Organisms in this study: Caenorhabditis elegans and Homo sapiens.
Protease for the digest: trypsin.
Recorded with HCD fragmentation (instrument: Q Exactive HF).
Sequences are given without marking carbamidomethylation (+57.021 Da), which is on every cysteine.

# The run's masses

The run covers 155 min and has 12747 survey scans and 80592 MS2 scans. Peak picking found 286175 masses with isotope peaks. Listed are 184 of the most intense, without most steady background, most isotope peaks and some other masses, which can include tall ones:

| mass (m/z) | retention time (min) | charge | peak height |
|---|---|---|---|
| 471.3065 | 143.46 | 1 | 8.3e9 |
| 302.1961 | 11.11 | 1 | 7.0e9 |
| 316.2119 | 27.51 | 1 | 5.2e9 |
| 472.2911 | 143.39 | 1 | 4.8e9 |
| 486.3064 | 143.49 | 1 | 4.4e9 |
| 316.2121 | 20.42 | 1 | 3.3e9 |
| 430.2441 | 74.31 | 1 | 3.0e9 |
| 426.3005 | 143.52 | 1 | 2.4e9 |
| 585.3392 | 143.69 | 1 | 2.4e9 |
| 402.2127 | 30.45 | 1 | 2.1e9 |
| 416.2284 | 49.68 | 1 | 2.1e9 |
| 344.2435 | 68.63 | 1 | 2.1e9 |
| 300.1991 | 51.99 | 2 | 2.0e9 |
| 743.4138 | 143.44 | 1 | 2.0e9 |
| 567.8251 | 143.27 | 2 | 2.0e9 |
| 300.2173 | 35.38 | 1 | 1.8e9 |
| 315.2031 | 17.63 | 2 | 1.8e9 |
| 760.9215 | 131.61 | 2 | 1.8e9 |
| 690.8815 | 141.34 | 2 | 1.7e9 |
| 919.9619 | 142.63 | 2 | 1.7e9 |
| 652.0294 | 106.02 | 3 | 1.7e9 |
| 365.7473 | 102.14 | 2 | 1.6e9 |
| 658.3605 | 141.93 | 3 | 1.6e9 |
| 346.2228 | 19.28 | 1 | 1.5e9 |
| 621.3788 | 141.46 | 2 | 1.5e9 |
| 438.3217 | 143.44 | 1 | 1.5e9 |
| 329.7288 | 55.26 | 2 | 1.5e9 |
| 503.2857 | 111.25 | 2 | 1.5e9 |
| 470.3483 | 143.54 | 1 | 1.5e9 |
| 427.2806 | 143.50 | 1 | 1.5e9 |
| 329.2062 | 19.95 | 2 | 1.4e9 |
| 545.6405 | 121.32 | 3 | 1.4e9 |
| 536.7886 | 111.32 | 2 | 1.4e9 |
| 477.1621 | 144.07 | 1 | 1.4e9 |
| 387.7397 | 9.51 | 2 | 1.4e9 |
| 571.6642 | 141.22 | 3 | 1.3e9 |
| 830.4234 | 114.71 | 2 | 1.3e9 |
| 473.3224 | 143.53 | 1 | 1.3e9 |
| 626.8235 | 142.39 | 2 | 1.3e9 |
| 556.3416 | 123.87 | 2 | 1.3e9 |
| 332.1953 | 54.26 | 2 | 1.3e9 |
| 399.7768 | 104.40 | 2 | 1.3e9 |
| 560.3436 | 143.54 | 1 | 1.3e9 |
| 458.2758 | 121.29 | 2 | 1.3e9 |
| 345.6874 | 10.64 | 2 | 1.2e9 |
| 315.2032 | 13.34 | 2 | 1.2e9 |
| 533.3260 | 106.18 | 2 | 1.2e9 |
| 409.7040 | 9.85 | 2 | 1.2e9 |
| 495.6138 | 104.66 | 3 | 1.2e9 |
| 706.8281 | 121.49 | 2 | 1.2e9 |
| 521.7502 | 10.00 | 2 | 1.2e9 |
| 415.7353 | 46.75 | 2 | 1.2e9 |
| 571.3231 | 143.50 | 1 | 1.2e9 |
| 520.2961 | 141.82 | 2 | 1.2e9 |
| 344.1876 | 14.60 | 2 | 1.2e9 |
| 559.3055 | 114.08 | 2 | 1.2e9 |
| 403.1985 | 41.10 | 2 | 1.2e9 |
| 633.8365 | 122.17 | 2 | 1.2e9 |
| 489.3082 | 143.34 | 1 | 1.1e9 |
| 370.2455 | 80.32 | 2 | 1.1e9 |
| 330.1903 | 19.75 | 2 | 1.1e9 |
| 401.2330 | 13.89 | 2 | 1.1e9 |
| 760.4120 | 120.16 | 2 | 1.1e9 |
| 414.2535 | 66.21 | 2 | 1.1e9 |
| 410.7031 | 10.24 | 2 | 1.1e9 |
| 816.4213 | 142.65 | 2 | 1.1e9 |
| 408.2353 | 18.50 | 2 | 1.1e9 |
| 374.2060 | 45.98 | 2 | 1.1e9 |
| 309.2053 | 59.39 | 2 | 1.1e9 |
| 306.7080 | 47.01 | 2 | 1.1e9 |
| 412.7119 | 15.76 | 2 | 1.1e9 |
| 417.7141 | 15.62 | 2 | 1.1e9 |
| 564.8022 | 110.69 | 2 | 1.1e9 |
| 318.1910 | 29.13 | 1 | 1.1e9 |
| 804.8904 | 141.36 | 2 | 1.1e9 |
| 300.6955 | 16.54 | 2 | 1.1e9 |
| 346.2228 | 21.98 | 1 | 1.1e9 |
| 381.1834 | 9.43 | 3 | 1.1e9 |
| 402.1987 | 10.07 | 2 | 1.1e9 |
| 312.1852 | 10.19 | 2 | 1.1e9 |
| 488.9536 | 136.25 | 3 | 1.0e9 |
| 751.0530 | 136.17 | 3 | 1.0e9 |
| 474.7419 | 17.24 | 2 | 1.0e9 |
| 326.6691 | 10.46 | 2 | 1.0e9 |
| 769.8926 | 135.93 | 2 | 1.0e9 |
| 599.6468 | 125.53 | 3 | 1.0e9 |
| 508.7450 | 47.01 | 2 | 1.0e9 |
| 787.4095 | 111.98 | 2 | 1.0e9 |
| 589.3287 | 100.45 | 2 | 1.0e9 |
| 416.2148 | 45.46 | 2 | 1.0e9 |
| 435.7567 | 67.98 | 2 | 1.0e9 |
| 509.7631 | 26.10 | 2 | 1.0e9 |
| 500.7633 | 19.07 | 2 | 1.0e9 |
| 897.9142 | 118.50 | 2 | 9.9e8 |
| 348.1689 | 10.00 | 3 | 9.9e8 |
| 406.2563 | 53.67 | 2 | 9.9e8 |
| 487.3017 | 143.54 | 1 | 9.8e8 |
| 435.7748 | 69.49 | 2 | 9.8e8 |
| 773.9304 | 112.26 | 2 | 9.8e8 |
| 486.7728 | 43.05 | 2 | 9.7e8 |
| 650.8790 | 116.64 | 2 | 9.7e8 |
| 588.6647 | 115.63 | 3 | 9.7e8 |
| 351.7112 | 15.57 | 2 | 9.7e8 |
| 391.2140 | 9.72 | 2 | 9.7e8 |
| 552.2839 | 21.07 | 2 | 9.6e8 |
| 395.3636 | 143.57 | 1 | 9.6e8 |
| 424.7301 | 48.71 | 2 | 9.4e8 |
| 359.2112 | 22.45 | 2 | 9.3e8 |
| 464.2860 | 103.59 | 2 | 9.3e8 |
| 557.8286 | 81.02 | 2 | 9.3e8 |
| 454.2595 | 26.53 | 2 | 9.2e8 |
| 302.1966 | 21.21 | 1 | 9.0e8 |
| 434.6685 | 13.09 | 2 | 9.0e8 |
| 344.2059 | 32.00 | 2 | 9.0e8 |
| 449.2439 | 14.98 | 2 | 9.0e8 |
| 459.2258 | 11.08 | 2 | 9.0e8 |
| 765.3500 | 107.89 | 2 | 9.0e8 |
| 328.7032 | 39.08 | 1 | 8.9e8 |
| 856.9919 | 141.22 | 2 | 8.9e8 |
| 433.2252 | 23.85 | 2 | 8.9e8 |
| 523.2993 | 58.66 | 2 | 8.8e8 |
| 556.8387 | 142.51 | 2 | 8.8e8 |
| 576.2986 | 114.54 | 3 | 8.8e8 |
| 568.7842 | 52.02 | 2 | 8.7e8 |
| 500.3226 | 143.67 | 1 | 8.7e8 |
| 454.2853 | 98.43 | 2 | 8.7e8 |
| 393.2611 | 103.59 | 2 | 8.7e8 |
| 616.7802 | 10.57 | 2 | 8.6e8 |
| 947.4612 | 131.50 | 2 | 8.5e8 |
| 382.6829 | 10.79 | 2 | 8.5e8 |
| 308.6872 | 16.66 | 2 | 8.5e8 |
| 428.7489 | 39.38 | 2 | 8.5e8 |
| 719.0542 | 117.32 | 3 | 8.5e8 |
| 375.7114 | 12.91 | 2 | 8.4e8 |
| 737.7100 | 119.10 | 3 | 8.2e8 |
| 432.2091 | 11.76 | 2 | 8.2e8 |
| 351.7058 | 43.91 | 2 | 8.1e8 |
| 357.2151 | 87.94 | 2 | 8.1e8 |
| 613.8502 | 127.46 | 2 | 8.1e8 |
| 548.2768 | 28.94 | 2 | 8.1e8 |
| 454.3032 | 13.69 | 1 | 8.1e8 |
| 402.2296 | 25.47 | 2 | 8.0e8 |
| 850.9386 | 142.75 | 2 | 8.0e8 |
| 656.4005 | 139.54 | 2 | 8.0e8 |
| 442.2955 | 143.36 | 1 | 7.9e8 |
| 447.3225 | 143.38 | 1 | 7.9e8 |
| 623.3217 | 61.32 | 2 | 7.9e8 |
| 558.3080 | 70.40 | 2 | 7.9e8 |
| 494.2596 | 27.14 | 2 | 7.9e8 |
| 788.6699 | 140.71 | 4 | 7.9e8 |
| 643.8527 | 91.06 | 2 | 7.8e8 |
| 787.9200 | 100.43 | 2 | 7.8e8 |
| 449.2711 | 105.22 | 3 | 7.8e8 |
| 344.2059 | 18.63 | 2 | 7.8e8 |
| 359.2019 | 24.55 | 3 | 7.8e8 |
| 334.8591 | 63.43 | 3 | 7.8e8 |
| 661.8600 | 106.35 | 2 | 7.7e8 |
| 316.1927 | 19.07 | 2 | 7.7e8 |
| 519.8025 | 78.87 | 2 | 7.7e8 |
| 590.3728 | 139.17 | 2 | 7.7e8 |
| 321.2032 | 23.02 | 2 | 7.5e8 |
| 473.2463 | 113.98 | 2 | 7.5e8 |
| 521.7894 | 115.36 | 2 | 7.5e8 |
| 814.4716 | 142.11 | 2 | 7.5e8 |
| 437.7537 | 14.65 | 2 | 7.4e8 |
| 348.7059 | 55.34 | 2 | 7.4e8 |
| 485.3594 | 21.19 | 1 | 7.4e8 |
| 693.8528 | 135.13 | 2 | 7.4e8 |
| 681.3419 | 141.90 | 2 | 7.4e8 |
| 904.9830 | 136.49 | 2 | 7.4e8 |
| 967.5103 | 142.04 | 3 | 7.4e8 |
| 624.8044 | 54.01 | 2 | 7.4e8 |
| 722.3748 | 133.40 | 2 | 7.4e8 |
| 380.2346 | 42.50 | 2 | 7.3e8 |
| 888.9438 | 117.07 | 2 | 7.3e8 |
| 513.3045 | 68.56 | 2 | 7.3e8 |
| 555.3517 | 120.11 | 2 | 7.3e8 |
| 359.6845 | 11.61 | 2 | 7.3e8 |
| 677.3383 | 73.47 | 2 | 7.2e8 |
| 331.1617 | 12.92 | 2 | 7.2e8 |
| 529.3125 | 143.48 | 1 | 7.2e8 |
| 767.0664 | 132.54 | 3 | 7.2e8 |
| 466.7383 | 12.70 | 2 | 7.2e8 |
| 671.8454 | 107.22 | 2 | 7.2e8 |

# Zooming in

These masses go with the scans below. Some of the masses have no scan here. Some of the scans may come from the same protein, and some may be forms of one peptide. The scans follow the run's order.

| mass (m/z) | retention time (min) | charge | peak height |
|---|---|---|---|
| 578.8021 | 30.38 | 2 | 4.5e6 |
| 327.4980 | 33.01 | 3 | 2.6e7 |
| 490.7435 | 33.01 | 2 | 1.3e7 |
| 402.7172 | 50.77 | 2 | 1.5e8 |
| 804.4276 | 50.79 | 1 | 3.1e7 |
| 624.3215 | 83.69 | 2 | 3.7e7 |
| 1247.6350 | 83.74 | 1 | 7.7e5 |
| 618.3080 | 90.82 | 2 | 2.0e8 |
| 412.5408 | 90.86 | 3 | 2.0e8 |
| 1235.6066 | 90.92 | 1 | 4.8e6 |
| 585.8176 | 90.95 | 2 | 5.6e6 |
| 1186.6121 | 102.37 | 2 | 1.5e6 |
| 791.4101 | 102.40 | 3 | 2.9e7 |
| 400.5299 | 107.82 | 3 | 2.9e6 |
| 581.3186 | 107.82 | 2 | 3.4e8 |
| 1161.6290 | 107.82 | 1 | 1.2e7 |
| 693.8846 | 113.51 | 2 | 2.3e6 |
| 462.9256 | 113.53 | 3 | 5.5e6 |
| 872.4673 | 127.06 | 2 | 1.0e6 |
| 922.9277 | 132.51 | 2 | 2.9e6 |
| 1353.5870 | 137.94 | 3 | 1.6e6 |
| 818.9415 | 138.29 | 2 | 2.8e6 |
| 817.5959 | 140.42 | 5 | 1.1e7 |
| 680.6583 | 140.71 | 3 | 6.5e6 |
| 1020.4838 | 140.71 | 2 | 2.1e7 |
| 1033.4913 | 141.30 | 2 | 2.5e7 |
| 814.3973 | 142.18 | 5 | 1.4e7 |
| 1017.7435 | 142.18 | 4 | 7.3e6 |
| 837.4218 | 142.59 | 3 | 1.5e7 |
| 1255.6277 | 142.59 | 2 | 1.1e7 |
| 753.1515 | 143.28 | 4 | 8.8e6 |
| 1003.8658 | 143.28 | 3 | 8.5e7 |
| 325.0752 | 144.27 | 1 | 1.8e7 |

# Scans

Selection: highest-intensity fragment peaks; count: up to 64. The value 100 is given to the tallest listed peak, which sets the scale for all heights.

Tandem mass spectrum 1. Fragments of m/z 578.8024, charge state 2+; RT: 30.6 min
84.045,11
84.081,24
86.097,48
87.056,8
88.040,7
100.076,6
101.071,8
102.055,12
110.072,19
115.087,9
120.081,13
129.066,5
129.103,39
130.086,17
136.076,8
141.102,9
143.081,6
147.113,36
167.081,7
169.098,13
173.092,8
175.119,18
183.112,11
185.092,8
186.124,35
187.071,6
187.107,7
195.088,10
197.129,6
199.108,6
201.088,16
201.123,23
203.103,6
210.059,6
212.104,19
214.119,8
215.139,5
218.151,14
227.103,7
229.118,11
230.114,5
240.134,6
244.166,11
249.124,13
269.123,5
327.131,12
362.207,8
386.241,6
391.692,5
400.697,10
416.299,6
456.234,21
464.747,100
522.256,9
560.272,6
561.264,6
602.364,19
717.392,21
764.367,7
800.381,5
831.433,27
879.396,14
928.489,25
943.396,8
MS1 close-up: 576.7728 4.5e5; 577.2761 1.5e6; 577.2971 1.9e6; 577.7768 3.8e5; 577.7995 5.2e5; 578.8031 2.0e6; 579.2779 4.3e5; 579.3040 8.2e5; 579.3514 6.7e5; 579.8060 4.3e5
Candidate: IDPNDGELRK
Probability correct: 99%
Protein: ABC transporter domain-containing protein (abcf-1, Q19554)
Peak identities:
y_1: 147.113
y_3: 416.299
y_5: 602.364
y_6: 717.392
y_7: 831.433
y_8: 928.489
y_8²⁺: 464.747
y_9²⁺: 522.256
b_2: 229.118
y_1-H2O: 129.103
y_1-NH3: 130.086
y_8-NH3²⁺: 456.234
a_2: 201.123
int. GE: 187.071
int. PN: 212.104
int. DPN: 327.131
imm(E-H2O): 84.045
imm(K-NH3): 84.081
imm(L/I): 86.097
imm(N): 87.056
imm(D): 88.040
imm(E): 102.055

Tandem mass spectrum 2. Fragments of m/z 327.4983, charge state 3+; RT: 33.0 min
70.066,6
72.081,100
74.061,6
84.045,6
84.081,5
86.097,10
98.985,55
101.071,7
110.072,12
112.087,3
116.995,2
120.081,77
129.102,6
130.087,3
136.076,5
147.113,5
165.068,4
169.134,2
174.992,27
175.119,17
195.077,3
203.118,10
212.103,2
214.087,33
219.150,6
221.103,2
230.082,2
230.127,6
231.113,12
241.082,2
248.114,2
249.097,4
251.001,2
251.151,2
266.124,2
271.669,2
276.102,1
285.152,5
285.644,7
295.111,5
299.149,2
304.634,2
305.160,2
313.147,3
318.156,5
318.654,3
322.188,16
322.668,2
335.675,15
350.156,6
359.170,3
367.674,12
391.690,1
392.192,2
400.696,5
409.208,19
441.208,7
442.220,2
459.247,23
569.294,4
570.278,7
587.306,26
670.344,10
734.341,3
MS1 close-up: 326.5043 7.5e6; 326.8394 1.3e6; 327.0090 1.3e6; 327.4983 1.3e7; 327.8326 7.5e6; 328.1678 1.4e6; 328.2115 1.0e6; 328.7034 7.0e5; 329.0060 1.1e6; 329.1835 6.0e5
Candidate: VFM[Oxidation]QHFR
Probability correct: 99%
Protein: Vitellogenin-5 (vit-5, P06125) (or a close relative)
Peak identities:
y_1: 175.119
y_2: 322.188
y_3: 459.247
y_3²⁺: 230.127
y_4: 587.306
y_5: 734.341
y_5²⁺: 367.674
y_6²⁺: 441.208
y_2-NH3: 305.160
y_3-NH3: 442.220
y_4-H2O: 569.294
y_4-NH3: 570.278
y_4-NH3²⁺: 285.644
y_5-CH4SO: 670.344
y_5-CH4SO²⁺: 335.675
y_6-CH4SO²⁺: 409.208
a_2: 219.150
int. QH: 266.124
int. M[Oxidation]Q: 276.102
int. FM[Oxidation]: 295.111
imm(V): 72.081
imm(Q-NH3): 84.045
imm(Q): 101.071
imm(H): 110.072
imm(R-NH3): 112.087
imm(F): 120.081

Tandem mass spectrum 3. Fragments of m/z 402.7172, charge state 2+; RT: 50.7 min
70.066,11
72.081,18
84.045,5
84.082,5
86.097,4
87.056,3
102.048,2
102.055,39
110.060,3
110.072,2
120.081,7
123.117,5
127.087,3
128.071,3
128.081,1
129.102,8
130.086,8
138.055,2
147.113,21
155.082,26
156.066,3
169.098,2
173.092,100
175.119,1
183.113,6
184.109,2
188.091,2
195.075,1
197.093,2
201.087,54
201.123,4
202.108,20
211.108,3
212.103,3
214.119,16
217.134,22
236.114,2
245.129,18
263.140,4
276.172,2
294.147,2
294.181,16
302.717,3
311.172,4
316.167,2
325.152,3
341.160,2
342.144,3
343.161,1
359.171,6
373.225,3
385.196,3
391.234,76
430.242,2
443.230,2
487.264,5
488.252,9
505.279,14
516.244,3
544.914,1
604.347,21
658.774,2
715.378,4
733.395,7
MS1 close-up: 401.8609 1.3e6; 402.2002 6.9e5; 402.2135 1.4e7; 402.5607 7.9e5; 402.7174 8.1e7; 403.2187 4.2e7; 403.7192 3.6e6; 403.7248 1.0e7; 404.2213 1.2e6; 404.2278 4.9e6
Candidate: AEVNPFK
Probability correct: 99%
Protein: Vitellogenin-5 (vit-5, P06125) (or a close relative)
Peak identities:
y_1: 147.113
y_2: 294.181
y_3: 391.234
y_4: 505.279
y_5: 604.347
y_6: 733.395
b_2: 201.087
y_1-H2O: 129.102
y_1-NH3: 130.086
y_2-H2O: 276.172
y_3-H2O: 373.225
y_4-H2O: 487.264
y_4-NH3: 488.252
y_6-H2O: 715.378
a_2: 173.092
int. NP-CO: 184.109
int. NP: 212.103
int. VN: 214.119
int. PF-CO: 217.134
int. PF: 245.129
int. VNP: 311.172
int. EVN-H2O: 325.152
int. EVN: 343.161
int. NPF: 359.171
imm(P): 70.066
imm(V): 72.081
imm(E-H2O): 84.045
imm(K-NH3): 84.082
imm(N): 87.056
imm(E): 102.055
imm(F): 120.081

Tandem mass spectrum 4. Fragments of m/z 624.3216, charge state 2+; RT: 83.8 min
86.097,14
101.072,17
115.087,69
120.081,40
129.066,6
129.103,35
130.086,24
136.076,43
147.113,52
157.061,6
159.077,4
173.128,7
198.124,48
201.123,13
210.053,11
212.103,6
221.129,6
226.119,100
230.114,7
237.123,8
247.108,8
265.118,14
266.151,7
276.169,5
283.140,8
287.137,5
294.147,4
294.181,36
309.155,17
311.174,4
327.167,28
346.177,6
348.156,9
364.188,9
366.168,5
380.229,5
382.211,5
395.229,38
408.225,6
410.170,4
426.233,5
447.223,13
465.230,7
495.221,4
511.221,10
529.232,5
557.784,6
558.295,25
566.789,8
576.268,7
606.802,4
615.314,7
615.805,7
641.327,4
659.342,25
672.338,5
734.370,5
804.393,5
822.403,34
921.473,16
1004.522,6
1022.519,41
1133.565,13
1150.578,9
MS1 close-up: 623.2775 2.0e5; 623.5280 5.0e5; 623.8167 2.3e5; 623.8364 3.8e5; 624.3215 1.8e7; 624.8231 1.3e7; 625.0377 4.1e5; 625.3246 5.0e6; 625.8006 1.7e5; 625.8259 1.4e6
Candidate: PQTVYTYTFK
Probability correct: 99%
Protein: Vitellogenin-5 (vit-5, P06125) (or a close relative)
Peak identities:
y_1: 147.113
y_2: 294.181
y_3: 395.229
y_4: 558.295
y_5: 659.342
y_6: 822.403
y_7: 921.473
y_8: 1022.519
y_9: 1150.578
b_2: 226.119
b_3: 327.167
b_4: 426.233
y_1-H2O: 129.103
y_1-NH3: 130.086
y_2-H2O: 276.169
y_5-H2O: 641.327
y_6-H2O: 804.393
y_9-H2O²⁺: 566.789
b_3-H2O: 309.155
b_4-H2O: 408.225
b_6-H2O: 672.338
a_2: 198.124
parent-H2O²⁺: 615.314
parent-NH3²⁺: 615.805
int. TV-CO: 173.128
int. TV: 201.123
int. QT-H2O: 212.103
int. QT: 230.114
int. YT-CO: 237.123
int. YT-H2O: 247.108
int. YT: 265.118
int. TVY-H2O: 346.177
int. TYT-H2O: 348.156
int. TVY: 364.188
int. TYT: 366.168
int. YTYT: 529.232
imm(Q): 101.072
imm(F): 120.081
imm(Y): 136.076

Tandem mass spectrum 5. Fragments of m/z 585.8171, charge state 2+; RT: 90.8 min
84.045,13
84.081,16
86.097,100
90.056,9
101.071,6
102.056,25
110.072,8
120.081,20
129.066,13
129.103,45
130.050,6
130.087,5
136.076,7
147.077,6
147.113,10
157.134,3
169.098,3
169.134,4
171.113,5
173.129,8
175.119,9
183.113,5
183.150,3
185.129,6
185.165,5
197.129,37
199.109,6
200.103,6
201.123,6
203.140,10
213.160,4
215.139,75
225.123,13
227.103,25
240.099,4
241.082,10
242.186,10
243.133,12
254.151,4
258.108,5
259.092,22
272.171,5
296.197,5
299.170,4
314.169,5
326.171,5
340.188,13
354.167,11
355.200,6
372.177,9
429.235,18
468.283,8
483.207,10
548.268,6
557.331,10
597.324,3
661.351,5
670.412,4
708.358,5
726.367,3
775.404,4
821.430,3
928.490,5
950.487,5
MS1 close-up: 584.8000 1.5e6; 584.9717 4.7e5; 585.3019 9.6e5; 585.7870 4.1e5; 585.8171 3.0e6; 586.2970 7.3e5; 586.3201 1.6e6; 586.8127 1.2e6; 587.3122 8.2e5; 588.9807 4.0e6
Candidate: no reliable match

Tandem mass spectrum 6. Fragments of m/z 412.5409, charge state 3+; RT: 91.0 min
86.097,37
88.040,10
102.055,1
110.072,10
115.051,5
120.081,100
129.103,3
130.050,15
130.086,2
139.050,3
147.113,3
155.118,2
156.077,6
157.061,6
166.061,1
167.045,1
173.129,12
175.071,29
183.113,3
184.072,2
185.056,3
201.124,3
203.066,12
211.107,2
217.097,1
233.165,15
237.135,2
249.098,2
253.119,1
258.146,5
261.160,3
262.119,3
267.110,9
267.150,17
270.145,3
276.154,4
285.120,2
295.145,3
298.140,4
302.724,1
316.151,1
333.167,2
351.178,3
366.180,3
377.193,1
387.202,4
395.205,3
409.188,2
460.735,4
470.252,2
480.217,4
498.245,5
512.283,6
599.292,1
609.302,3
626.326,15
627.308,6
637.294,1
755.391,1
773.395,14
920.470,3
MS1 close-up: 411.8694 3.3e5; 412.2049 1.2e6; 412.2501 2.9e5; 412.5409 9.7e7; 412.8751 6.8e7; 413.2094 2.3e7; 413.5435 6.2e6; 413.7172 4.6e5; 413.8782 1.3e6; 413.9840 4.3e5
Candidate: DSLFFNVHEK
Probability correct: 99%
Protein: Vitellogenin-5 (vit-5, P06125) (or a close relative)
Peak identities:
y_1: 147.113
y_2: 276.154
y_4: 512.283
y_5: 626.326
y_6: 773.395
y_6²⁺: 387.202
y_7: 920.470
y_7²⁺: 460.735
b_2: 203.066
b_3: 316.151
y_1-H2O: 129.103
y_1-NH3: 130.086
y_2-H2O: 258.146
y_3-H2O: 395.205
y_5-NH3: 609.302
y_6-H2O: 755.391
b_2-H2O: 185.056
b_3-H2O: 298.140
a_1: 88.040
a_2: 175.071
int. SL-CO: 173.129
int. SL-H2O: 183.113
int. SL: 201.124
int. LF-CO: 233.165
int. VH: 237.135
int. HE-H2O: 249.098
int. LF: 261.160
int. FN: 262.119
int. HE: 267.110
int. FF-CO: 267.150
int. FF: 295.145
int. NVH: 351.178
int. VHE: 366.180
int. FFN: 409.188
int. NVHE: 480.217
int. FNVH: 498.245
imm(L/I): 86.097
imm(E): 102.055
imm(H): 110.072
imm(F): 120.081

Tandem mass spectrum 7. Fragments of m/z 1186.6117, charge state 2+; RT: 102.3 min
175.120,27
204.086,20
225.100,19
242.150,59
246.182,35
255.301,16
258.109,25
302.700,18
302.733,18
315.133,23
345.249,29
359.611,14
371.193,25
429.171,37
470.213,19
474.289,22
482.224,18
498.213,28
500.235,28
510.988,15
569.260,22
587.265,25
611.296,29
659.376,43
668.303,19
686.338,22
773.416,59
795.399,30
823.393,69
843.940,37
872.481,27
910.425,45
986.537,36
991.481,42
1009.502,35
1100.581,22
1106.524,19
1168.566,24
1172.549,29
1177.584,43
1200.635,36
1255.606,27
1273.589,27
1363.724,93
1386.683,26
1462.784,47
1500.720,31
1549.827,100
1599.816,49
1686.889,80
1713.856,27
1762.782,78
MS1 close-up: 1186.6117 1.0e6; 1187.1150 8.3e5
Candidate: LQESEVHSVYTLNVNGQEVVK
Probability correct: 99%
Protein: Vitellogenin-5 (vit-5, P06125)
Peak identities:
y_2: 246.182
y_3: 345.249
y_4: 474.289
y_6: 659.376
y_7: 773.416
y_8: 872.481
y_9: 986.537
y_11: 1200.635
y_12: 1363.724
y_13: 1462.784
y_14: 1549.827
y_15: 1686.889
y_15²⁺: 843.940
b_2: 242.150
b_3: 371.193
b_5: 587.265
b_6: 686.338
b_7: 823.393
b_8: 910.425
b_9: 1009.502
b_10: 1172.549
b_11: 1273.589
b_12: 1386.683
b_13: 1500.720
b_14: 1599.816
b_15: 1713.856
b_5-H2O: 569.260
b_9-H2O: 991.481
b_11-H2O: 1255.606
a_7: 795.399
parent-H2O²⁺: 1177.584
int. HS: 225.100
int. QE: 258.109
int. GQE: 315.133
int. NGQE: 429.171

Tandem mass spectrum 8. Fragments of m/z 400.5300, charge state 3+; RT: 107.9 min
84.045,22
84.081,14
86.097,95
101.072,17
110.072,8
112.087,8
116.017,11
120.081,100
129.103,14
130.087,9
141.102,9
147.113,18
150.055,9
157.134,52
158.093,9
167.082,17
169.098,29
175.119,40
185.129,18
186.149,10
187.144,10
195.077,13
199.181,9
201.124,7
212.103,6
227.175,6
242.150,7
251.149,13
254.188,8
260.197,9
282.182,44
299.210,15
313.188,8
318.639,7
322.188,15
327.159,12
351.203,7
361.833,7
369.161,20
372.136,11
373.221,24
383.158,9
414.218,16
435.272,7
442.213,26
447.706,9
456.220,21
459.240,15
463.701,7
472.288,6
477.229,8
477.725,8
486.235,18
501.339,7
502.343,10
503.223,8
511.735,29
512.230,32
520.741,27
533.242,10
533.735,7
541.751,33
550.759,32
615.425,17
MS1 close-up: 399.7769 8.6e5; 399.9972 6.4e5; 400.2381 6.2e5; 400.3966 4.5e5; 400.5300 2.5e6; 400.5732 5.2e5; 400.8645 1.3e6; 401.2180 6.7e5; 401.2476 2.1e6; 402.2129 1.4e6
Candidate: VEQLQEIFR with a calcium ion in place of two protons (+37.947 Da); the site is not settled
Probability correct: 90%
Protein: Vitellogenin-5 (vit-5, P06125)
Peak identities:
y_1: 175.119
y_2: 322.188
y_3: 435.272
y_7²⁺: 486.235
y_8²⁺: 550.759
y_1-NH3: 158.093
y_7-H2O²⁺: 477.229
y_7-NH3²⁺: 477.725
y_8-H2O²⁺: 541.751
a_2: 201.124
imm(E-H2O): 84.045
imm(L/I): 86.097
imm(Q): 101.072
imm(R-NH3): 112.087
imm(F): 120.081

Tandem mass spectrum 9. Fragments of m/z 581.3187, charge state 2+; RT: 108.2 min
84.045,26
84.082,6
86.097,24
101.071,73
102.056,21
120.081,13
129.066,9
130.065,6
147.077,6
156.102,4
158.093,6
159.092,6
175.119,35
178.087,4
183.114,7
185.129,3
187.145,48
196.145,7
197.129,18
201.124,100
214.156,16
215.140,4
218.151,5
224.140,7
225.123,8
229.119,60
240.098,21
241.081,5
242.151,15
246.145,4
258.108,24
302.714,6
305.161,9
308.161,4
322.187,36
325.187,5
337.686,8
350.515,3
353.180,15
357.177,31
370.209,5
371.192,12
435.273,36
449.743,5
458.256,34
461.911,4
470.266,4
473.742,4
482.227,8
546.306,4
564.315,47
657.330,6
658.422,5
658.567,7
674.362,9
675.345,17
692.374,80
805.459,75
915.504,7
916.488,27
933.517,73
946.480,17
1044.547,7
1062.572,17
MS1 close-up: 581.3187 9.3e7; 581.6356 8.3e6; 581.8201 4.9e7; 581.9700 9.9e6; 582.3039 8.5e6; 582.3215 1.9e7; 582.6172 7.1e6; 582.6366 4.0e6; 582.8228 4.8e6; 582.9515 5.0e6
Against scan 8, this peptide measures about 37.95 Da lighter. Shared peaks include that scan's y_1, y_2 and y_3.
Candidate: VEQLQEIFR
Probability correct: 99%
Protein: Vitellogenin-5 (vit-5, P06125)
Peak identities:
y_1: 175.119
y_2: 322.187
y_3: 435.273
y_4: 564.315
y_5: 692.374
y_6: 805.459
y_7: 933.517
b_2: 229.119
b_3: 357.177
b_4: 470.266
y_1-NH3: 158.093
y_2-NH3: 305.161
y_4-H2O: 546.306
y_5-H2O: 674.362
y_5-NH3: 675.345
y_5-H2O²⁺: 337.686
y_7-H2O: 915.504
y_7-NH3: 916.488
y_7-H2O²⁺: 458.256
y_8-H2O: 1044.547
a_2: 201.124
int. QL-CO: 214.156
int. EQ-H2O: 240.098
int. QL: 242.151
int. EQ: 258.108
int. EQL-H2O: 353.180
int. QLQ: 370.209
int. EQL: 371.192
imm(E-H2O): 84.045
imm(L/I): 86.097
imm(Q): 101.071
imm(E): 102.056
imm(F): 120.081

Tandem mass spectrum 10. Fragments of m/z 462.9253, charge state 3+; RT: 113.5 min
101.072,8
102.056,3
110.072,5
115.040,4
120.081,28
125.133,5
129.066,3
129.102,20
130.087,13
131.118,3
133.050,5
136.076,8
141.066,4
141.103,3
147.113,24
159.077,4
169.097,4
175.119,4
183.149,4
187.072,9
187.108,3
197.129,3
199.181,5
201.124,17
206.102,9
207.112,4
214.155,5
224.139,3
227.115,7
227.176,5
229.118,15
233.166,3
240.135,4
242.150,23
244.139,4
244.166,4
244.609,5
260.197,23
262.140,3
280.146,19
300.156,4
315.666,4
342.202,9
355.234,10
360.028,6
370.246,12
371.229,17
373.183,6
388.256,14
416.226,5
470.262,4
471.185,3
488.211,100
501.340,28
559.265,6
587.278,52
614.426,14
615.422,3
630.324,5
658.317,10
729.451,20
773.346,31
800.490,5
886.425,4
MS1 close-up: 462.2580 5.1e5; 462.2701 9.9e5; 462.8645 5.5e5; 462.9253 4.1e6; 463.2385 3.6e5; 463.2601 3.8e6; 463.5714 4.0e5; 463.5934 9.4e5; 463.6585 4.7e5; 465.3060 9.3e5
Candidate: SREDVADLLQLK
Probability correct: 99%
Protein: Probable delta-1-pyrroline-5-carboxylate synthase (alh-13, P54889)
Peak identities:
y_1: 147.113
y_2: 260.197
y_3: 388.256
y_4: 501.340
y_5: 614.426
y_6: 729.451
y_7: 800.490
b_2: 244.139
b_3: 373.183
b_4: 488.211
b_4²⁺: 244.609
b_5: 587.278
b_6: 658.317
b_7: 773.346
b_8: 886.425
y_1-H2O: 129.102
y_1-NH3: 130.087
y_3-H2O: 370.246
y_3-NH3: 371.229
b_2-NH3: 227.115
b_4-NH3: 471.185
a_6: 630.324
int. AD-CO: 159.077
int. AD: 187.072
int. LL-CO: 199.181
int. DL-CO: 201.124
int. LQ-CO: 214.155
int. LL: 227.176
int. DL: 229.118
int. LQ: 242.150
int. ADL: 300.156
int. DLL: 342.202
int. LLQ: 355.234
int. DLLQ: 470.262
imm(Q): 101.072
imm(E): 102.056

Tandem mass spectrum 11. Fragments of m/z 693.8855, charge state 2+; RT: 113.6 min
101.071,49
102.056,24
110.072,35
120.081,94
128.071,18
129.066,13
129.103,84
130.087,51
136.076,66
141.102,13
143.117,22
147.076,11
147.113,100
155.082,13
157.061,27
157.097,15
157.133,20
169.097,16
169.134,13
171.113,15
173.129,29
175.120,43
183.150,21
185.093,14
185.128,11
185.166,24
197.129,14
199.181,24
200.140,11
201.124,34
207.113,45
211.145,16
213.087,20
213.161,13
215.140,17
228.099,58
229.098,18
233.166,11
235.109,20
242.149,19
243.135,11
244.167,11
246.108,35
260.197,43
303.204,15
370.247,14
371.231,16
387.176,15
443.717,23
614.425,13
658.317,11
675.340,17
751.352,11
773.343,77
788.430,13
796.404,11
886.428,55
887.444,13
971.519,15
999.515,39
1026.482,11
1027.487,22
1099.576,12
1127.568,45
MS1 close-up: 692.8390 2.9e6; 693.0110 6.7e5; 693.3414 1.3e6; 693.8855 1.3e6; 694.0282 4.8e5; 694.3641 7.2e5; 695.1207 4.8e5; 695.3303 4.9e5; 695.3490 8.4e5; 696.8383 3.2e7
Same neutral mass as scan 10, in a different charge state and at about the same time. Recurring here: scan 10's b_6, b_7, b_8, y_1, y_2 and y_5.
Candidate: SREDVADLLQLK
Probability correct: 99%
Protein: Probable delta-1-pyrroline-5-carboxylate synthase (alh-13, P54889)
Peak identities:
y_1: 147.113
y_2: 260.197
y_5: 614.425
b_6: 658.317
b_7: 773.343
b_7²⁺: 387.176
b_8: 886.428
b_8²⁺: 443.717
b_9: 999.515
b_10: 1127.568
y_1-H2O: 129.103
y_1-NH3: 130.087
y_3-H2O: 370.247
y_3-NH3: 371.231
a_9: 971.519
a_10: 1099.576
imm(Q): 101.071
imm(E): 102.056

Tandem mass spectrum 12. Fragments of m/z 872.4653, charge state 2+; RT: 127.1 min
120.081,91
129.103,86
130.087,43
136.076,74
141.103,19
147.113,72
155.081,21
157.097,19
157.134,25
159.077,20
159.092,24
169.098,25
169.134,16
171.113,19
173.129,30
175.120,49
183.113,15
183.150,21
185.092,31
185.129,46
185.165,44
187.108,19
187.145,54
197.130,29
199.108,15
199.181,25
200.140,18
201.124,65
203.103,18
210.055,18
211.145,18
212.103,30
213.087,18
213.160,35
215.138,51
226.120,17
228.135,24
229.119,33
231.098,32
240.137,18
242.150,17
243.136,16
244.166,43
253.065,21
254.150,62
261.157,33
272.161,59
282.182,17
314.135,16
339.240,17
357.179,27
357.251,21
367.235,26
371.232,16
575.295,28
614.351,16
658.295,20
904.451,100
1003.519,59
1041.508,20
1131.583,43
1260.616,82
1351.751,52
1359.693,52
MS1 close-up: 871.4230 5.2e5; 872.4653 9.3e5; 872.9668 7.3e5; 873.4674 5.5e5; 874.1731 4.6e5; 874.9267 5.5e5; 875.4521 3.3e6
Candidate: LASIVEQVSELQQSGR
Probability correct: 99%
Protein: Probable delta-1-pyrroline-5-carboxylate synthase (alh-13, P54889)
Peak identities:
y_1: 175.120
y_5: 575.295
y_8: 904.451
y_9: 1003.519
y_10: 1131.583
y_11: 1260.616
y_12: 1359.693
b_2: 185.129
b_3: 272.161
b_3-H2O: 254.150
b_4-H2O: 367.235
a_2: 157.134
a_3: 244.166
int. VEQ: 357.179
int. ASIV: 371.232

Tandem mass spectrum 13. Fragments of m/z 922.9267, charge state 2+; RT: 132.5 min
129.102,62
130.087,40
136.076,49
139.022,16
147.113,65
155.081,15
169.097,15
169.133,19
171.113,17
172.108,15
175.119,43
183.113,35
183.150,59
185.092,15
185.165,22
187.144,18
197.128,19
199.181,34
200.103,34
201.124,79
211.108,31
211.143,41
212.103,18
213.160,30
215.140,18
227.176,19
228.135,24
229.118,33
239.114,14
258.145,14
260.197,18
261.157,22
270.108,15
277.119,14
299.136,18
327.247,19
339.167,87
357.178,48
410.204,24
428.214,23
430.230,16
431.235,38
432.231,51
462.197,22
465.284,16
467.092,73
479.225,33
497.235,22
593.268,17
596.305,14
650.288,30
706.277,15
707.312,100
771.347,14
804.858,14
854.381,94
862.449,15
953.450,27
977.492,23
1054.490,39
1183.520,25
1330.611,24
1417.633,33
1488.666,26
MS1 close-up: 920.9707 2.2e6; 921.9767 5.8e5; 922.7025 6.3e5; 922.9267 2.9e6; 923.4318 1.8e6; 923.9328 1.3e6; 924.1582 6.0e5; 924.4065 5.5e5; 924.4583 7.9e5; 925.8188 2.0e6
Candidate: EVQASFETVFGGNW[Dioxidation]NK
Probability correct: 90%
Protein: Vitellogenin-5 (vit-5, P06125) (or a close relative)
Peak identities:
y_1: 147.113
y_2: 261.157
y_3: 479.225
y_4: 593.268
y_5: 650.288
y_6: 707.312
y_7: 854.381
y_8: 953.450
y_9: 1054.490
y_10: 1183.520
y_11: 1330.611
y_12: 1417.633
y_13: 1488.666
b_2: 229.118
b_3: 357.178
b_4: 428.214
y_1-H2O: 129.102
y_1-NH3: 130.087
y_3-NH3: 462.197
b_2-H2O: 211.108
b_3-H2O: 339.167
b_4-H2O: 410.204
b_5-H2O: 497.235
a_2: 201.124
int. QA-CO: 172.108
int. QA: 200.103
int. VQ: 228.135
int. FE: 277.119

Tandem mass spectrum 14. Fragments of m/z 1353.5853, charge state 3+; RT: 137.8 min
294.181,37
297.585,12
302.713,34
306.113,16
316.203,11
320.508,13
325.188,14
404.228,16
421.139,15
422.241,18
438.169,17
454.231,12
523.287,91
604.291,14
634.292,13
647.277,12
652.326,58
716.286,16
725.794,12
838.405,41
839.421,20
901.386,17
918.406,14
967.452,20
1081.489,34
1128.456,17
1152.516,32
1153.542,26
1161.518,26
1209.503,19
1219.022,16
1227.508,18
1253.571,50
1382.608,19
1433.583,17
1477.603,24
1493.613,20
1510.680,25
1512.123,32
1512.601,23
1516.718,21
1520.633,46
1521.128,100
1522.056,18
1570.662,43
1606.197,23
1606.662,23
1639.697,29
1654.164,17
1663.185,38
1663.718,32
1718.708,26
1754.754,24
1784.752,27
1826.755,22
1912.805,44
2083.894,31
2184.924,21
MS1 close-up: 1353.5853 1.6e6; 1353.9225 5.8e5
Candidate: ALGTM[Oxidation]DQNAVSSEWDDHTGISADEQ[Deamidated]ETANEWETQFK isolated at M+1
Probability correct: 80%
Competing matches: ALGTM[Oxidation]DQNAVSSEWDDHTGISADEQETANEWETQFK isolated at M+2 [10%]
A deamidated peptide is hard to tell from a heavier isotope of the unmodified one.
Protein: Protein vem-1 (vem-1, Q7YZW5)
Peak identities under the best match:
y_2: 294.181
y_3: 422.241
y_4: 523.287
y_5: 652.326
y_6: 838.405
y_7: 967.452
y_8: 1081.489
y_9: 1152.516
y_10: 1253.571
y_11: 1382.608
y_15: 1826.755
y_18: 2083.894
y_19: 2184.924
y_20²⁺: 1161.518
y_21²⁺: 1219.022
y_25²⁺: 1477.603
y_26²⁺: 1521.128
y_27²⁺: 1570.662
y_28²⁺: 1606.197
y_29²⁺: 1663.185
y_31²⁺: 1784.752
b_9: 918.406
b_23²⁺: 1209.503
y_3-H2O: 404.228
y_26-H2O²⁺: 1512.123
y_26-NH3²⁺: 1512.601
y_29-H2O²⁺: 1654.164
b_4-H2O: 325.188
b_7-NH3: 716.286
b_9-NH3: 901.386
b_16-H2O: 1718.708
int. GTM[Oxidation]D: 421.139

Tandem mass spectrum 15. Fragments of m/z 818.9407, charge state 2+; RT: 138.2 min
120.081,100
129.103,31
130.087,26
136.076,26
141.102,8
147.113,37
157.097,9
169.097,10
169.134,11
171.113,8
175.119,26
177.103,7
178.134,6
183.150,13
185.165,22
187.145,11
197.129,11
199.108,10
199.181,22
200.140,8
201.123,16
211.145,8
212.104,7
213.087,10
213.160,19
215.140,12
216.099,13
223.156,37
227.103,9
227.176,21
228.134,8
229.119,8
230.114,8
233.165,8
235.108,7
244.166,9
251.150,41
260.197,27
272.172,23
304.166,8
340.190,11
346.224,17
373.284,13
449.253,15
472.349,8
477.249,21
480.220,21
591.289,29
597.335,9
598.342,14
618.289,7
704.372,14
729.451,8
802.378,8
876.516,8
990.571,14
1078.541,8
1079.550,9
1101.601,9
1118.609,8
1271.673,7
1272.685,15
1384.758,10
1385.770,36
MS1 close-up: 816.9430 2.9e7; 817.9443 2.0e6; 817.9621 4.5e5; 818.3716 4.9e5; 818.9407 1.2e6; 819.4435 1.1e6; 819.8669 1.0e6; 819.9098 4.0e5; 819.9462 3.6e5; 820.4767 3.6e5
Candidate: VGFSQQNFEQVILK
Probability correct: 99%
Protein: Vitellogenin-5 (vit-5, P06125) (or a close relative)
Peak identities:
y_1: 147.113
y_2: 260.197
y_3: 373.284
y_4: 472.349
y_6: 729.451
y_7: 876.516
y_8: 990.571
y_9: 1118.609
b_2: 157.097
b_3: 304.166
y_1-NH3: 130.087
y_9-NH3: 1101.601
a_2: 129.103
imm(F): 120.081

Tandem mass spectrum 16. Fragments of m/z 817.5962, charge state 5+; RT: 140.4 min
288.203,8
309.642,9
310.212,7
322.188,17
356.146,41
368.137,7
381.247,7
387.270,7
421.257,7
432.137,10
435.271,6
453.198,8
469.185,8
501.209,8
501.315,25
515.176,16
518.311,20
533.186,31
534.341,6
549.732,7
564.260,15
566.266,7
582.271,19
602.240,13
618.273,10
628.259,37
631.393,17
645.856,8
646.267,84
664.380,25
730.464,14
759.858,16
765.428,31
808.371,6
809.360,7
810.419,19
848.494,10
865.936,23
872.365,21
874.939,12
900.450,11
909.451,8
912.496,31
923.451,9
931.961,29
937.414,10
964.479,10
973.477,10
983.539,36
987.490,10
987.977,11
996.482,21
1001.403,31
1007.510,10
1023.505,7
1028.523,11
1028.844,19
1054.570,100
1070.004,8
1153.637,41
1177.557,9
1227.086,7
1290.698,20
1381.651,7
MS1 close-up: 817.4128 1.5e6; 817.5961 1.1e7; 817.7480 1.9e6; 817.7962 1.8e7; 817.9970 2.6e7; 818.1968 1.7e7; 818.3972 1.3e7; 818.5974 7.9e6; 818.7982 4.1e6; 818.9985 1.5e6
Candidate: M[Dioxidation]MHTIPEEPVLAHIVSQM[Oxidation]ENESNQHVAAFTYNVLR
Probability correct: 65%
Competing matches: MM[Dioxidation]HTIPEEPVLAHIVSQM[Oxidation]ENESNQHVAAFTYNVLR [25%]
These differ only in where the modification sits.
Protein: Vitellogenin-5 (vit-5, P06125) (or a close relative)
Peak identities under the best match:
y_2: 288.203
y_3: 387.270
y_4: 501.315
y_5: 664.380
y_6: 765.428
y_7: 912.496
y_8: 983.539
y_9: 1054.570
y_10: 1153.637
y_11: 1290.698
y_11²⁺: 645.856
y_14²⁺: 810.419
y_15²⁺: 874.939
y_16²⁺: 931.961
y_17²⁺: 996.482
y_18²⁺: 1070.004
y_20²⁺: 1177.557
y_21²⁺: 1227.086
y_27³⁺: 1028.523
b_3: 432.137
b_4: 533.186
b_5: 646.267
b_7: 872.365
b_8: 1001.403
b_8²⁺: 501.209
b_9²⁺: 549.732
b_12: 1381.651
b_13²⁺: 759.858
b_15²⁺: 865.936
b_16²⁺: 909.451
b_17²⁺: 973.477
y_16-NH3²⁺: 923.451
y_17-H2O²⁺: 987.490
y_17-NH3²⁺: 987.977
b_4-H2O: 515.176
b_5-H2O: 628.259
b_16-H2O²⁺: 900.450
b_17-H2O²⁺: 964.479
a_5: 618.273
int. PVL: 310.212
int. LAH: 322.188
int. PEE: 356.146
int. PVLA: 381.247
int. VLAH: 421.257
int. LAHI: 435.271
int. PEEP: 453.198
int. PVLAH: 518.311
int. PVLAHI: 631.393

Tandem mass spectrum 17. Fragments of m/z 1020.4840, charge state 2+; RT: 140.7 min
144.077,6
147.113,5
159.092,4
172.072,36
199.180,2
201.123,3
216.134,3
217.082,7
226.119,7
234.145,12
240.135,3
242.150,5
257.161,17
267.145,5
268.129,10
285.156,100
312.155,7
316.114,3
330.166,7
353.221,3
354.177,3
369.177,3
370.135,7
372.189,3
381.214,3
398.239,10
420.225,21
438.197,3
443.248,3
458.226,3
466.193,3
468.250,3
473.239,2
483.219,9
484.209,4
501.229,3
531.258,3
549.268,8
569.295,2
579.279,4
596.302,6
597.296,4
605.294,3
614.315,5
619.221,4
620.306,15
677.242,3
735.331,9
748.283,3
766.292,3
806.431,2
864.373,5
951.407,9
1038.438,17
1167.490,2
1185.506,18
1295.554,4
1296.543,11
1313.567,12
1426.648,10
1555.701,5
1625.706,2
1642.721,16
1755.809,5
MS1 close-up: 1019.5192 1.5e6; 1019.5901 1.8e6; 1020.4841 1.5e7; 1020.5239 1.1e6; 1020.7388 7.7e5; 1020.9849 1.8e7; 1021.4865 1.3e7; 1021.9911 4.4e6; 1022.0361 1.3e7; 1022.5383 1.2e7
Candidate: NGLISEIQFSSEDAEWSK
Probability correct: 99%
Protein: Vitellogenin-5 (vit-5, P06125)
Peak identities:
y_1: 147.113
y_2: 234.145
y_3: 420.225
y_4: 549.268
y_5: 620.306
y_6: 735.331
y_7: 864.373
y_8: 951.407
y_9: 1038.438
y_10: 1185.506
y_11: 1313.567
y_12: 1426.648
y_13: 1555.701
y_14: 1642.721
y_15: 1755.809
b_2: 172.072
b_3: 285.156
b_4: 398.239
b_6: 614.315
y_2-H2O: 216.134
y_4-H2O: 531.258
y_10-H2O: 1167.490
y_11-H2O: 1295.554
y_11-NH3: 1296.543
y_14-NH3: 1625.706
b_3-H2O: 267.145
b_3-NH3: 268.129
b_4-NH3: 381.214
b_5-NH3: 468.250
b_6-H2O: 596.302
a_2: 144.077
a_3: 257.161
int. IS: 201.123
int. SE: 217.082
int. IQ: 242.150
int. ISE-H2O: 312.155
int. EDA: 316.114
int. ISE: 330.166
int. LISE: 443.248
int. SEIQ: 458.226
imm(W): 159.092

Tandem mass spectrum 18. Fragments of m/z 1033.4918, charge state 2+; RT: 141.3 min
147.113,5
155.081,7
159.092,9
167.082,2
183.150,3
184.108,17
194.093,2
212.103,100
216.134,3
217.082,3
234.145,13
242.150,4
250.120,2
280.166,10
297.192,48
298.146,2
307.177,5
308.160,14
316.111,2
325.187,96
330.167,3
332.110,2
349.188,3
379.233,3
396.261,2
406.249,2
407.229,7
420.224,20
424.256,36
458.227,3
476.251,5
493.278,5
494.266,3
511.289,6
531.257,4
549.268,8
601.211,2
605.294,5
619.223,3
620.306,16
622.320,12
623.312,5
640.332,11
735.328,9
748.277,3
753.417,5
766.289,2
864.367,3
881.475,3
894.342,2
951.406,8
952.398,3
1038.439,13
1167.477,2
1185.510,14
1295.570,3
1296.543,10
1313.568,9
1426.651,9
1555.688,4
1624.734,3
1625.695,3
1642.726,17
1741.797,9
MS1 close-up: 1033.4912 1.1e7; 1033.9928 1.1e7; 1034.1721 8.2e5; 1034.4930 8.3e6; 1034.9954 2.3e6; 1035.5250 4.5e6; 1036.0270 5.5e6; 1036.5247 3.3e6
Against scan 17, the neutral mass is about 26.02 Da heavier. Shared peaks include scan 17's y_7, y_8, y_9, y_10, y_11, y_12, y_13 and y_14. Shifted by that mass: that scan's b_4 to 424.256, b_6 to 640.332.
Candidate: [Delta:H(2)C(2)]-NGLISEIQFSSEDAEWSK
Probability correct: 80%
Protein: Vitellogenin-5 (vit-5, P06125), if the peptide is right
Peak identities:
y_1: 147.113
y_2: 234.145
y_3: 420.224
y_4: 549.268
y_5: 620.306
y_6: 735.328
y_7: 864.367
y_8: 951.406
y_9: 1038.439
y_10: 1185.510
y_11: 1313.568
y_12: 1426.651
y_13: 1555.688
y_14: 1642.726
b_4: 424.256
b_5: 511.289
b_6: 640.332
b_7: 753.417
b_8: 881.475
y_2-H2O: 216.134
y_4-H2O: 531.257
y_11-NH3: 1296.543
y_14-NH3: 1625.695
b_4-H2O: 406.249
b_4-NH3: 407.229
b_5-H2O: 493.278
b_5-NH3: 494.266
b_6-H2O: 622.320
a_4: 396.261
int. SE: 217.082
int. IQ: 242.150
int. ISE: 330.167
int. SED: 332.110
int. SEIQ: 458.227
int. IQFS: 476.251
imm(W): 159.092

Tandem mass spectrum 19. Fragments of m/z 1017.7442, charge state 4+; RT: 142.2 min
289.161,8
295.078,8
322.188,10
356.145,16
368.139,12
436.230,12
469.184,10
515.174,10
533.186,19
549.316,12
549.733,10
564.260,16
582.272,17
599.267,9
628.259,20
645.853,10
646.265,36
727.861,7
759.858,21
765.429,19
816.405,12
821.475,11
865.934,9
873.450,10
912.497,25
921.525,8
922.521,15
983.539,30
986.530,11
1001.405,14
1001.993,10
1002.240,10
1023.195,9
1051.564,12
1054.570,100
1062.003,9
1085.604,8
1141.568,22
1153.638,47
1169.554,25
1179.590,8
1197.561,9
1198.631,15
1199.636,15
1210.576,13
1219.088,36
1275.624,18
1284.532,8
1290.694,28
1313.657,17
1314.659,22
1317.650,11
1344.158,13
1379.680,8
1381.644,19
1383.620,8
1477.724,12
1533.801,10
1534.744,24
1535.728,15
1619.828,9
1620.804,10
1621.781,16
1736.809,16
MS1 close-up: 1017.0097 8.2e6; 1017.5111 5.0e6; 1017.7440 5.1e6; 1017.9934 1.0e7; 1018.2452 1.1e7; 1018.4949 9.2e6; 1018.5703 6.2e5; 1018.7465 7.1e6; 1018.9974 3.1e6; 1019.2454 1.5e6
Candidate: M[Oxidation]M[Oxidation]HTIPEEPVLAHIVSQMENESNQHVAAFTYNVLR
Probability correct: 99%
Protein: Vitellogenin-5 (vit-5, P06125) (or a close relative)
Peak identities:
y_6: 765.429
y_7: 912.497
y_8: 983.539
y_9: 1054.570
y_10: 1153.638
y_11: 1290.694
y_11²⁺: 645.853
y_14: 1619.828
y_18²⁺: 1062.003
y_20²⁺: 1169.554
y_21²⁺: 1219.088
y_22²⁺: 1275.624
y_23²⁺: 1344.158
y_24²⁺: 1379.680
y_27³⁺: 1023.195
y_30³⁺: 1141.568
b_2: 295.078
b_4: 533.186
b_5: 646.265
b_8: 1001.405
b_9²⁺: 549.733
b_10²⁺: 599.267
b_12: 1381.644
b_13²⁺: 759.858
b_14²⁺: 816.405
b_15²⁺: 865.934
y_21-NH3²⁺: 1210.576
b_3-CH4SO: 368.139
b_4-CH4SO: 469.184
b_4-H2O: 515.174
b_5-CH4SO: 582.272
b_5-H2O: 628.259
b_12-CH4SO: 1317.650
int. LAH: 322.188
int. PEE: 356.145
int. QHVA: 436.230

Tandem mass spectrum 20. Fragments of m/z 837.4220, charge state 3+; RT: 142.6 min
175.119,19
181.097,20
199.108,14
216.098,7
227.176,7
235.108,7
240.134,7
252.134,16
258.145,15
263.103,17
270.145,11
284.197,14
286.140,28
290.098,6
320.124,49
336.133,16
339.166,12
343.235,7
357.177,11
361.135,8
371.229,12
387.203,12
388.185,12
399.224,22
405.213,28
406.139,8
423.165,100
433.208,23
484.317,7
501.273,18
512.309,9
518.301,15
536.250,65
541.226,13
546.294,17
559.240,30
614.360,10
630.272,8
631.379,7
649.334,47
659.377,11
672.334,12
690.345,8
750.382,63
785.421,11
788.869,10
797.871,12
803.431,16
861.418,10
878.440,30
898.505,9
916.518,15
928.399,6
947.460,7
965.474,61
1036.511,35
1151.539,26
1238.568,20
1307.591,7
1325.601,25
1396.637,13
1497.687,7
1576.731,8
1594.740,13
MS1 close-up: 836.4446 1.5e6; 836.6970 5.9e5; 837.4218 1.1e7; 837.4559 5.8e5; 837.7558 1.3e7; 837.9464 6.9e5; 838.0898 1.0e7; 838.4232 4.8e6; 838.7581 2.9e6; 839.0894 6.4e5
Candidate: unassigned

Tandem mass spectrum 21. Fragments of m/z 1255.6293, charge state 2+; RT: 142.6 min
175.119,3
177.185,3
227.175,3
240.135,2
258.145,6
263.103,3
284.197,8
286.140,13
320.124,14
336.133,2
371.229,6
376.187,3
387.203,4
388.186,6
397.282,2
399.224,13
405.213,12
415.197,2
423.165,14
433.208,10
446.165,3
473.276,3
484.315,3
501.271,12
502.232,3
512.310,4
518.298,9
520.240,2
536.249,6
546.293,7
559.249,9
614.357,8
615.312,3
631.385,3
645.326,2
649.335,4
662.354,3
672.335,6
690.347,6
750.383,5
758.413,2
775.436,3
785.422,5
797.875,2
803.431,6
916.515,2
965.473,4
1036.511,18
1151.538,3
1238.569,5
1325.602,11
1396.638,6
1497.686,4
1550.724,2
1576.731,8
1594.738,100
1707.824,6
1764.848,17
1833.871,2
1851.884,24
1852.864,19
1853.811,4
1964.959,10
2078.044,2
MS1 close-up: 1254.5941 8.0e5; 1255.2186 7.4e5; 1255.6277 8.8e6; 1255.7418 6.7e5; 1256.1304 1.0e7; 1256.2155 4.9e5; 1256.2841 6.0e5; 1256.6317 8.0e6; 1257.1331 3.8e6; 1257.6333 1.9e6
Candidate: unassigned

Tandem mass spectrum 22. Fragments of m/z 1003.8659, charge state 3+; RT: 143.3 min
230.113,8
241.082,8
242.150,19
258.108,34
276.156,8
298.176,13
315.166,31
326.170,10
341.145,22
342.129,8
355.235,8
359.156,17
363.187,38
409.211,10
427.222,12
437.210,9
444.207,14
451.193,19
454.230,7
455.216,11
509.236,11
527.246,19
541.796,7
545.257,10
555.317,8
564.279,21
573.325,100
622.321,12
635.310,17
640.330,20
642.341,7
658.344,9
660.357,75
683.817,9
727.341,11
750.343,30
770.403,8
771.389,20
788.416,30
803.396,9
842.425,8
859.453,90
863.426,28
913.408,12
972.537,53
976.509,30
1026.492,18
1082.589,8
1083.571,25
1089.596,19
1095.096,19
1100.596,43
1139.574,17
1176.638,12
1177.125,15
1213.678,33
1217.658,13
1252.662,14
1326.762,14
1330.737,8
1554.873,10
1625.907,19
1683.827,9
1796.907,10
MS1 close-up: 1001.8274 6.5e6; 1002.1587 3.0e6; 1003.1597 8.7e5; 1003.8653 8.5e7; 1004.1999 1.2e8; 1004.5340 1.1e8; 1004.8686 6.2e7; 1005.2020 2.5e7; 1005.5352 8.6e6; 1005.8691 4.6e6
Candidate: SVQETLYPSEHIADLLIQLAQSPLSEK
Probability correct: 99%
Protein: Vitellogenin-5 (vit-5, P06125) (or a close relative)
Peak identities:
y_2: 276.156
y_3: 363.187
y_5: 573.325
y_6: 660.357
y_7: 788.416
y_8: 859.453
y_9: 972.537
y_10: 1100.596
y_11: 1213.678
y_12: 1326.762
y_14: 1554.873
y_15: 1625.907
y_20²⁺: 1095.096
b_3: 315.166
b_4: 444.207
b_5: 545.257
b_6: 658.344
b_15: 1683.827
b_16: 1796.907
y_5-H2O: 555.317
y_6-H2O: 642.341
y_7-H2O: 770.403
y_7-NH3: 771.389
y_10-H2O: 1082.589
y_10-NH3: 1083.571
y_10-H2O²⁺: 541.796
b_5-H2O: 527.246
b_6-H2O: 640.330
b_7-H2O: 803.396
int. QE-CO: 230.113
int. IQ: 242.150
int. QE: 258.108
int. SPL: 298.176
int. QET-H2O: 341.145
int. LIQ: 355.235
int. QET: 359.156
int. PLSE: 427.222
int. PSEH: 451.193
int. PSEHI: 564.279

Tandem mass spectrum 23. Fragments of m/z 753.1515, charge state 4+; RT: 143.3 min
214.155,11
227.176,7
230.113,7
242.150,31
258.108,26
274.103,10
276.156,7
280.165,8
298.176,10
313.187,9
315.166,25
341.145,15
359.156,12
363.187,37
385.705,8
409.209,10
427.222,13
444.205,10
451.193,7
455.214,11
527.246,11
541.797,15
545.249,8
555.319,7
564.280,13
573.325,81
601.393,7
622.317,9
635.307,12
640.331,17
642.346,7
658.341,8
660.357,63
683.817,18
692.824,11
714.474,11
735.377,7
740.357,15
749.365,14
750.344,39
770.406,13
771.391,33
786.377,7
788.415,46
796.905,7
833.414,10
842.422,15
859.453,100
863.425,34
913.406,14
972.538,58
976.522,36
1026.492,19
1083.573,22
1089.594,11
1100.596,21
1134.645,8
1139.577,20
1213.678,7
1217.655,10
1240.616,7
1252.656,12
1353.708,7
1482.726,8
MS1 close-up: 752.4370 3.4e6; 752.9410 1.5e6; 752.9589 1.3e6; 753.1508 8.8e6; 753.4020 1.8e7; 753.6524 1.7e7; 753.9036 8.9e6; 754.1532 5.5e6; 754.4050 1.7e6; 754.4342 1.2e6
Same neutral mass as scan 22, at another charge and at about the same time. Shared peaks include scan 22's y_3, y_5, y_6, y_7, y_8, y_9, y_10 and y_11.
Candidate: SVQETLYPSEHIADLLIQLAQSPLSEK
Probability correct: 99%
Protein: Vitellogenin-5 (vit-5, P06125) (or a close relative)
Peak identities:
y_2: 276.156
y_3: 363.187
y_5: 573.325
y_6: 660.357
y_7: 788.415
y_8: 859.453
y_9: 972.538
y_10: 1100.596
y_11: 1213.678
b_3: 315.166
b_4: 444.205
b_6: 658.341
b_15²⁺: 842.422
y_5-H2O: 555.319
y_6-H2O: 642.346
y_7-H2O: 770.406
y_7-NH3: 771.391
y_7-H2O²⁺: 385.705
y_10-NH3: 1083.573
y_10-H2O²⁺: 541.797
b_5-H2O: 527.246
b_6-H2O: 640.331
b_15-H2O²⁺: 833.414
int. IQ-CO: 214.155
int. LL: 227.176
int. QE-CO: 230.113
int. IQ: 242.150
int. QE: 258.108
int. SPL-H2O: 280.165
int. SPL: 298.176
int. QLA: 313.187
int. QET-H2O: 341.145
int. QET: 359.156
int. PLSE: 427.222
int. PSEH: 451.193
int. PSEHI: 564.280

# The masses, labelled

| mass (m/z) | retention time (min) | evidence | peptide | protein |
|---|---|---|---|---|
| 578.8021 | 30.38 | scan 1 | IDPNDGELRK | abcf-1 |
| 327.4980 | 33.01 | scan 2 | VFM[Oxidation]QHFR | vit-5 (or a close relative) |
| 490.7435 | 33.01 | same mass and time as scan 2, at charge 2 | VFM[Oxidation]QHFR | vit-5 (or a close relative) |
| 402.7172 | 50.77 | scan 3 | AEVNPFK | vit-5 (or a close relative) |
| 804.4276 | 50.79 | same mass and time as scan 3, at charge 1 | AEVNPFK | vit-5 (or a close relative) |
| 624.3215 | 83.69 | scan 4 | PQTVYTYTFK | vit-5 (or a close relative) |
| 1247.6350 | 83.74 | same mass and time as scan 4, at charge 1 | PQTVYTYTFK | vit-5 (or a close relative) |
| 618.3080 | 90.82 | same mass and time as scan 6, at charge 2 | DSLFFNVHEK | vit-5 (or a close relative) |
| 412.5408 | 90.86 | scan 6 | DSLFFNVHEK | vit-5 (or a close relative) |
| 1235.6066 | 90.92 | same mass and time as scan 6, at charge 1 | DSLFFNVHEK | vit-5 (or a close relative) |
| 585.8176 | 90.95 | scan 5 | no label | - |
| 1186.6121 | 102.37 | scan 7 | LQESEVHSVYTLNVNGQEVVK | vit-5 |
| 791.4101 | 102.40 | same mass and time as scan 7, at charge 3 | LQESEVHSVYTLNVNGQEVVK | vit-5 |
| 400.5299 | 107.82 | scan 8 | VEQLQEIFR with a calcium ion in place of two protons (+37.947 Da) (unlocalised) | vit-5 |
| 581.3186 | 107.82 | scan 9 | VEQLQEIFR | vit-5 |
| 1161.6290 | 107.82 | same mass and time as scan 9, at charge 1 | VEQLQEIFR | vit-5 |
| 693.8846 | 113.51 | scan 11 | SREDVADLLQLK | alh-13 |
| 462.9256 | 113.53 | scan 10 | SREDVADLLQLK | alh-13 |
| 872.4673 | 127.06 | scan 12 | LASIVEQVSELQQSGR | alh-13 |
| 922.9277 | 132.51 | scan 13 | EVQASFETVFGGNW[Dioxidation]NK | vit-5 (or a close relative) |
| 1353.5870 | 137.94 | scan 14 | ALGTM[Oxidation]DQNAVSSEWDDHTGISADEQ[Deamidated]ETANEWETQFK isolated at M+1 (uncertain) | vem-1 |
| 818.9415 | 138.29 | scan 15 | VGFSQQNFEQVILK | vit-5 (or a close relative) |
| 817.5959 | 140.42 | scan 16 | M[Dioxidation]MHTIPEEPVLAHIVSQM[Oxidation]ENESNQHVAAFTYNVLR (site uncertain) | vit-5 (or a close relative) |
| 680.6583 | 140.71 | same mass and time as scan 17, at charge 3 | NGLISEIQFSSEDAEWSK | vit-5 |
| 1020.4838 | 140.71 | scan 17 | NGLISEIQFSSEDAEWSK | vit-5 |
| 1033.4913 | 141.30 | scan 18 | [Delta:H(2)C(2)]-NGLISEIQFSSEDAEWSK (uncertain) | vit-5, if the peptide is right |
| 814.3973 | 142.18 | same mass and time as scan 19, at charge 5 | M[Oxidation]M[Oxidation]HTIPEEPVLAHIVSQMENESNQHVAAFTYNVLR | vit-5 (or a close relative) |
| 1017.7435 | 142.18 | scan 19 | M[Oxidation]M[Oxidation]HTIPEEPVLAHIVSQMENESNQHVAAFTYNVLR | vit-5 (or a close relative) |
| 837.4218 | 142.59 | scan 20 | no label | - |
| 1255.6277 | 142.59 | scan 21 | no label | - |
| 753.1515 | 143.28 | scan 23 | SVQETLYPSEHIADLLIQLAQSPLSEK | vit-5 (or a close relative) |
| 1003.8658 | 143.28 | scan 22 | SVQETLYPSEHIADLLIQLAQSPLSEK | vit-5 (or a close relative) |
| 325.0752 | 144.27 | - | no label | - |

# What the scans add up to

- Scans 2, 3, 4, 6, 7, 8, 9, 13, 15, 16, 17, 19, 22 and 23: 11 peptides of Vitellogenin-5 (vit-5, P06125). These scans cover residues 117-134, 167-176, 234-243, 247-267, 316-322, 330-338, 424-450, 493-499, 583-617, 684-699 and 704-717 of its 1603 residues. 8 of the peptides could also come from a close relative. Scan 18 may belong here too.
- Scans 10, 11 and 12: 2 peptides of Probable delta-1-pyrroline-5-carboxylate synthase (alh-13, P54889). These scans cover residues 106-121 and 534-545 of its 802 residues.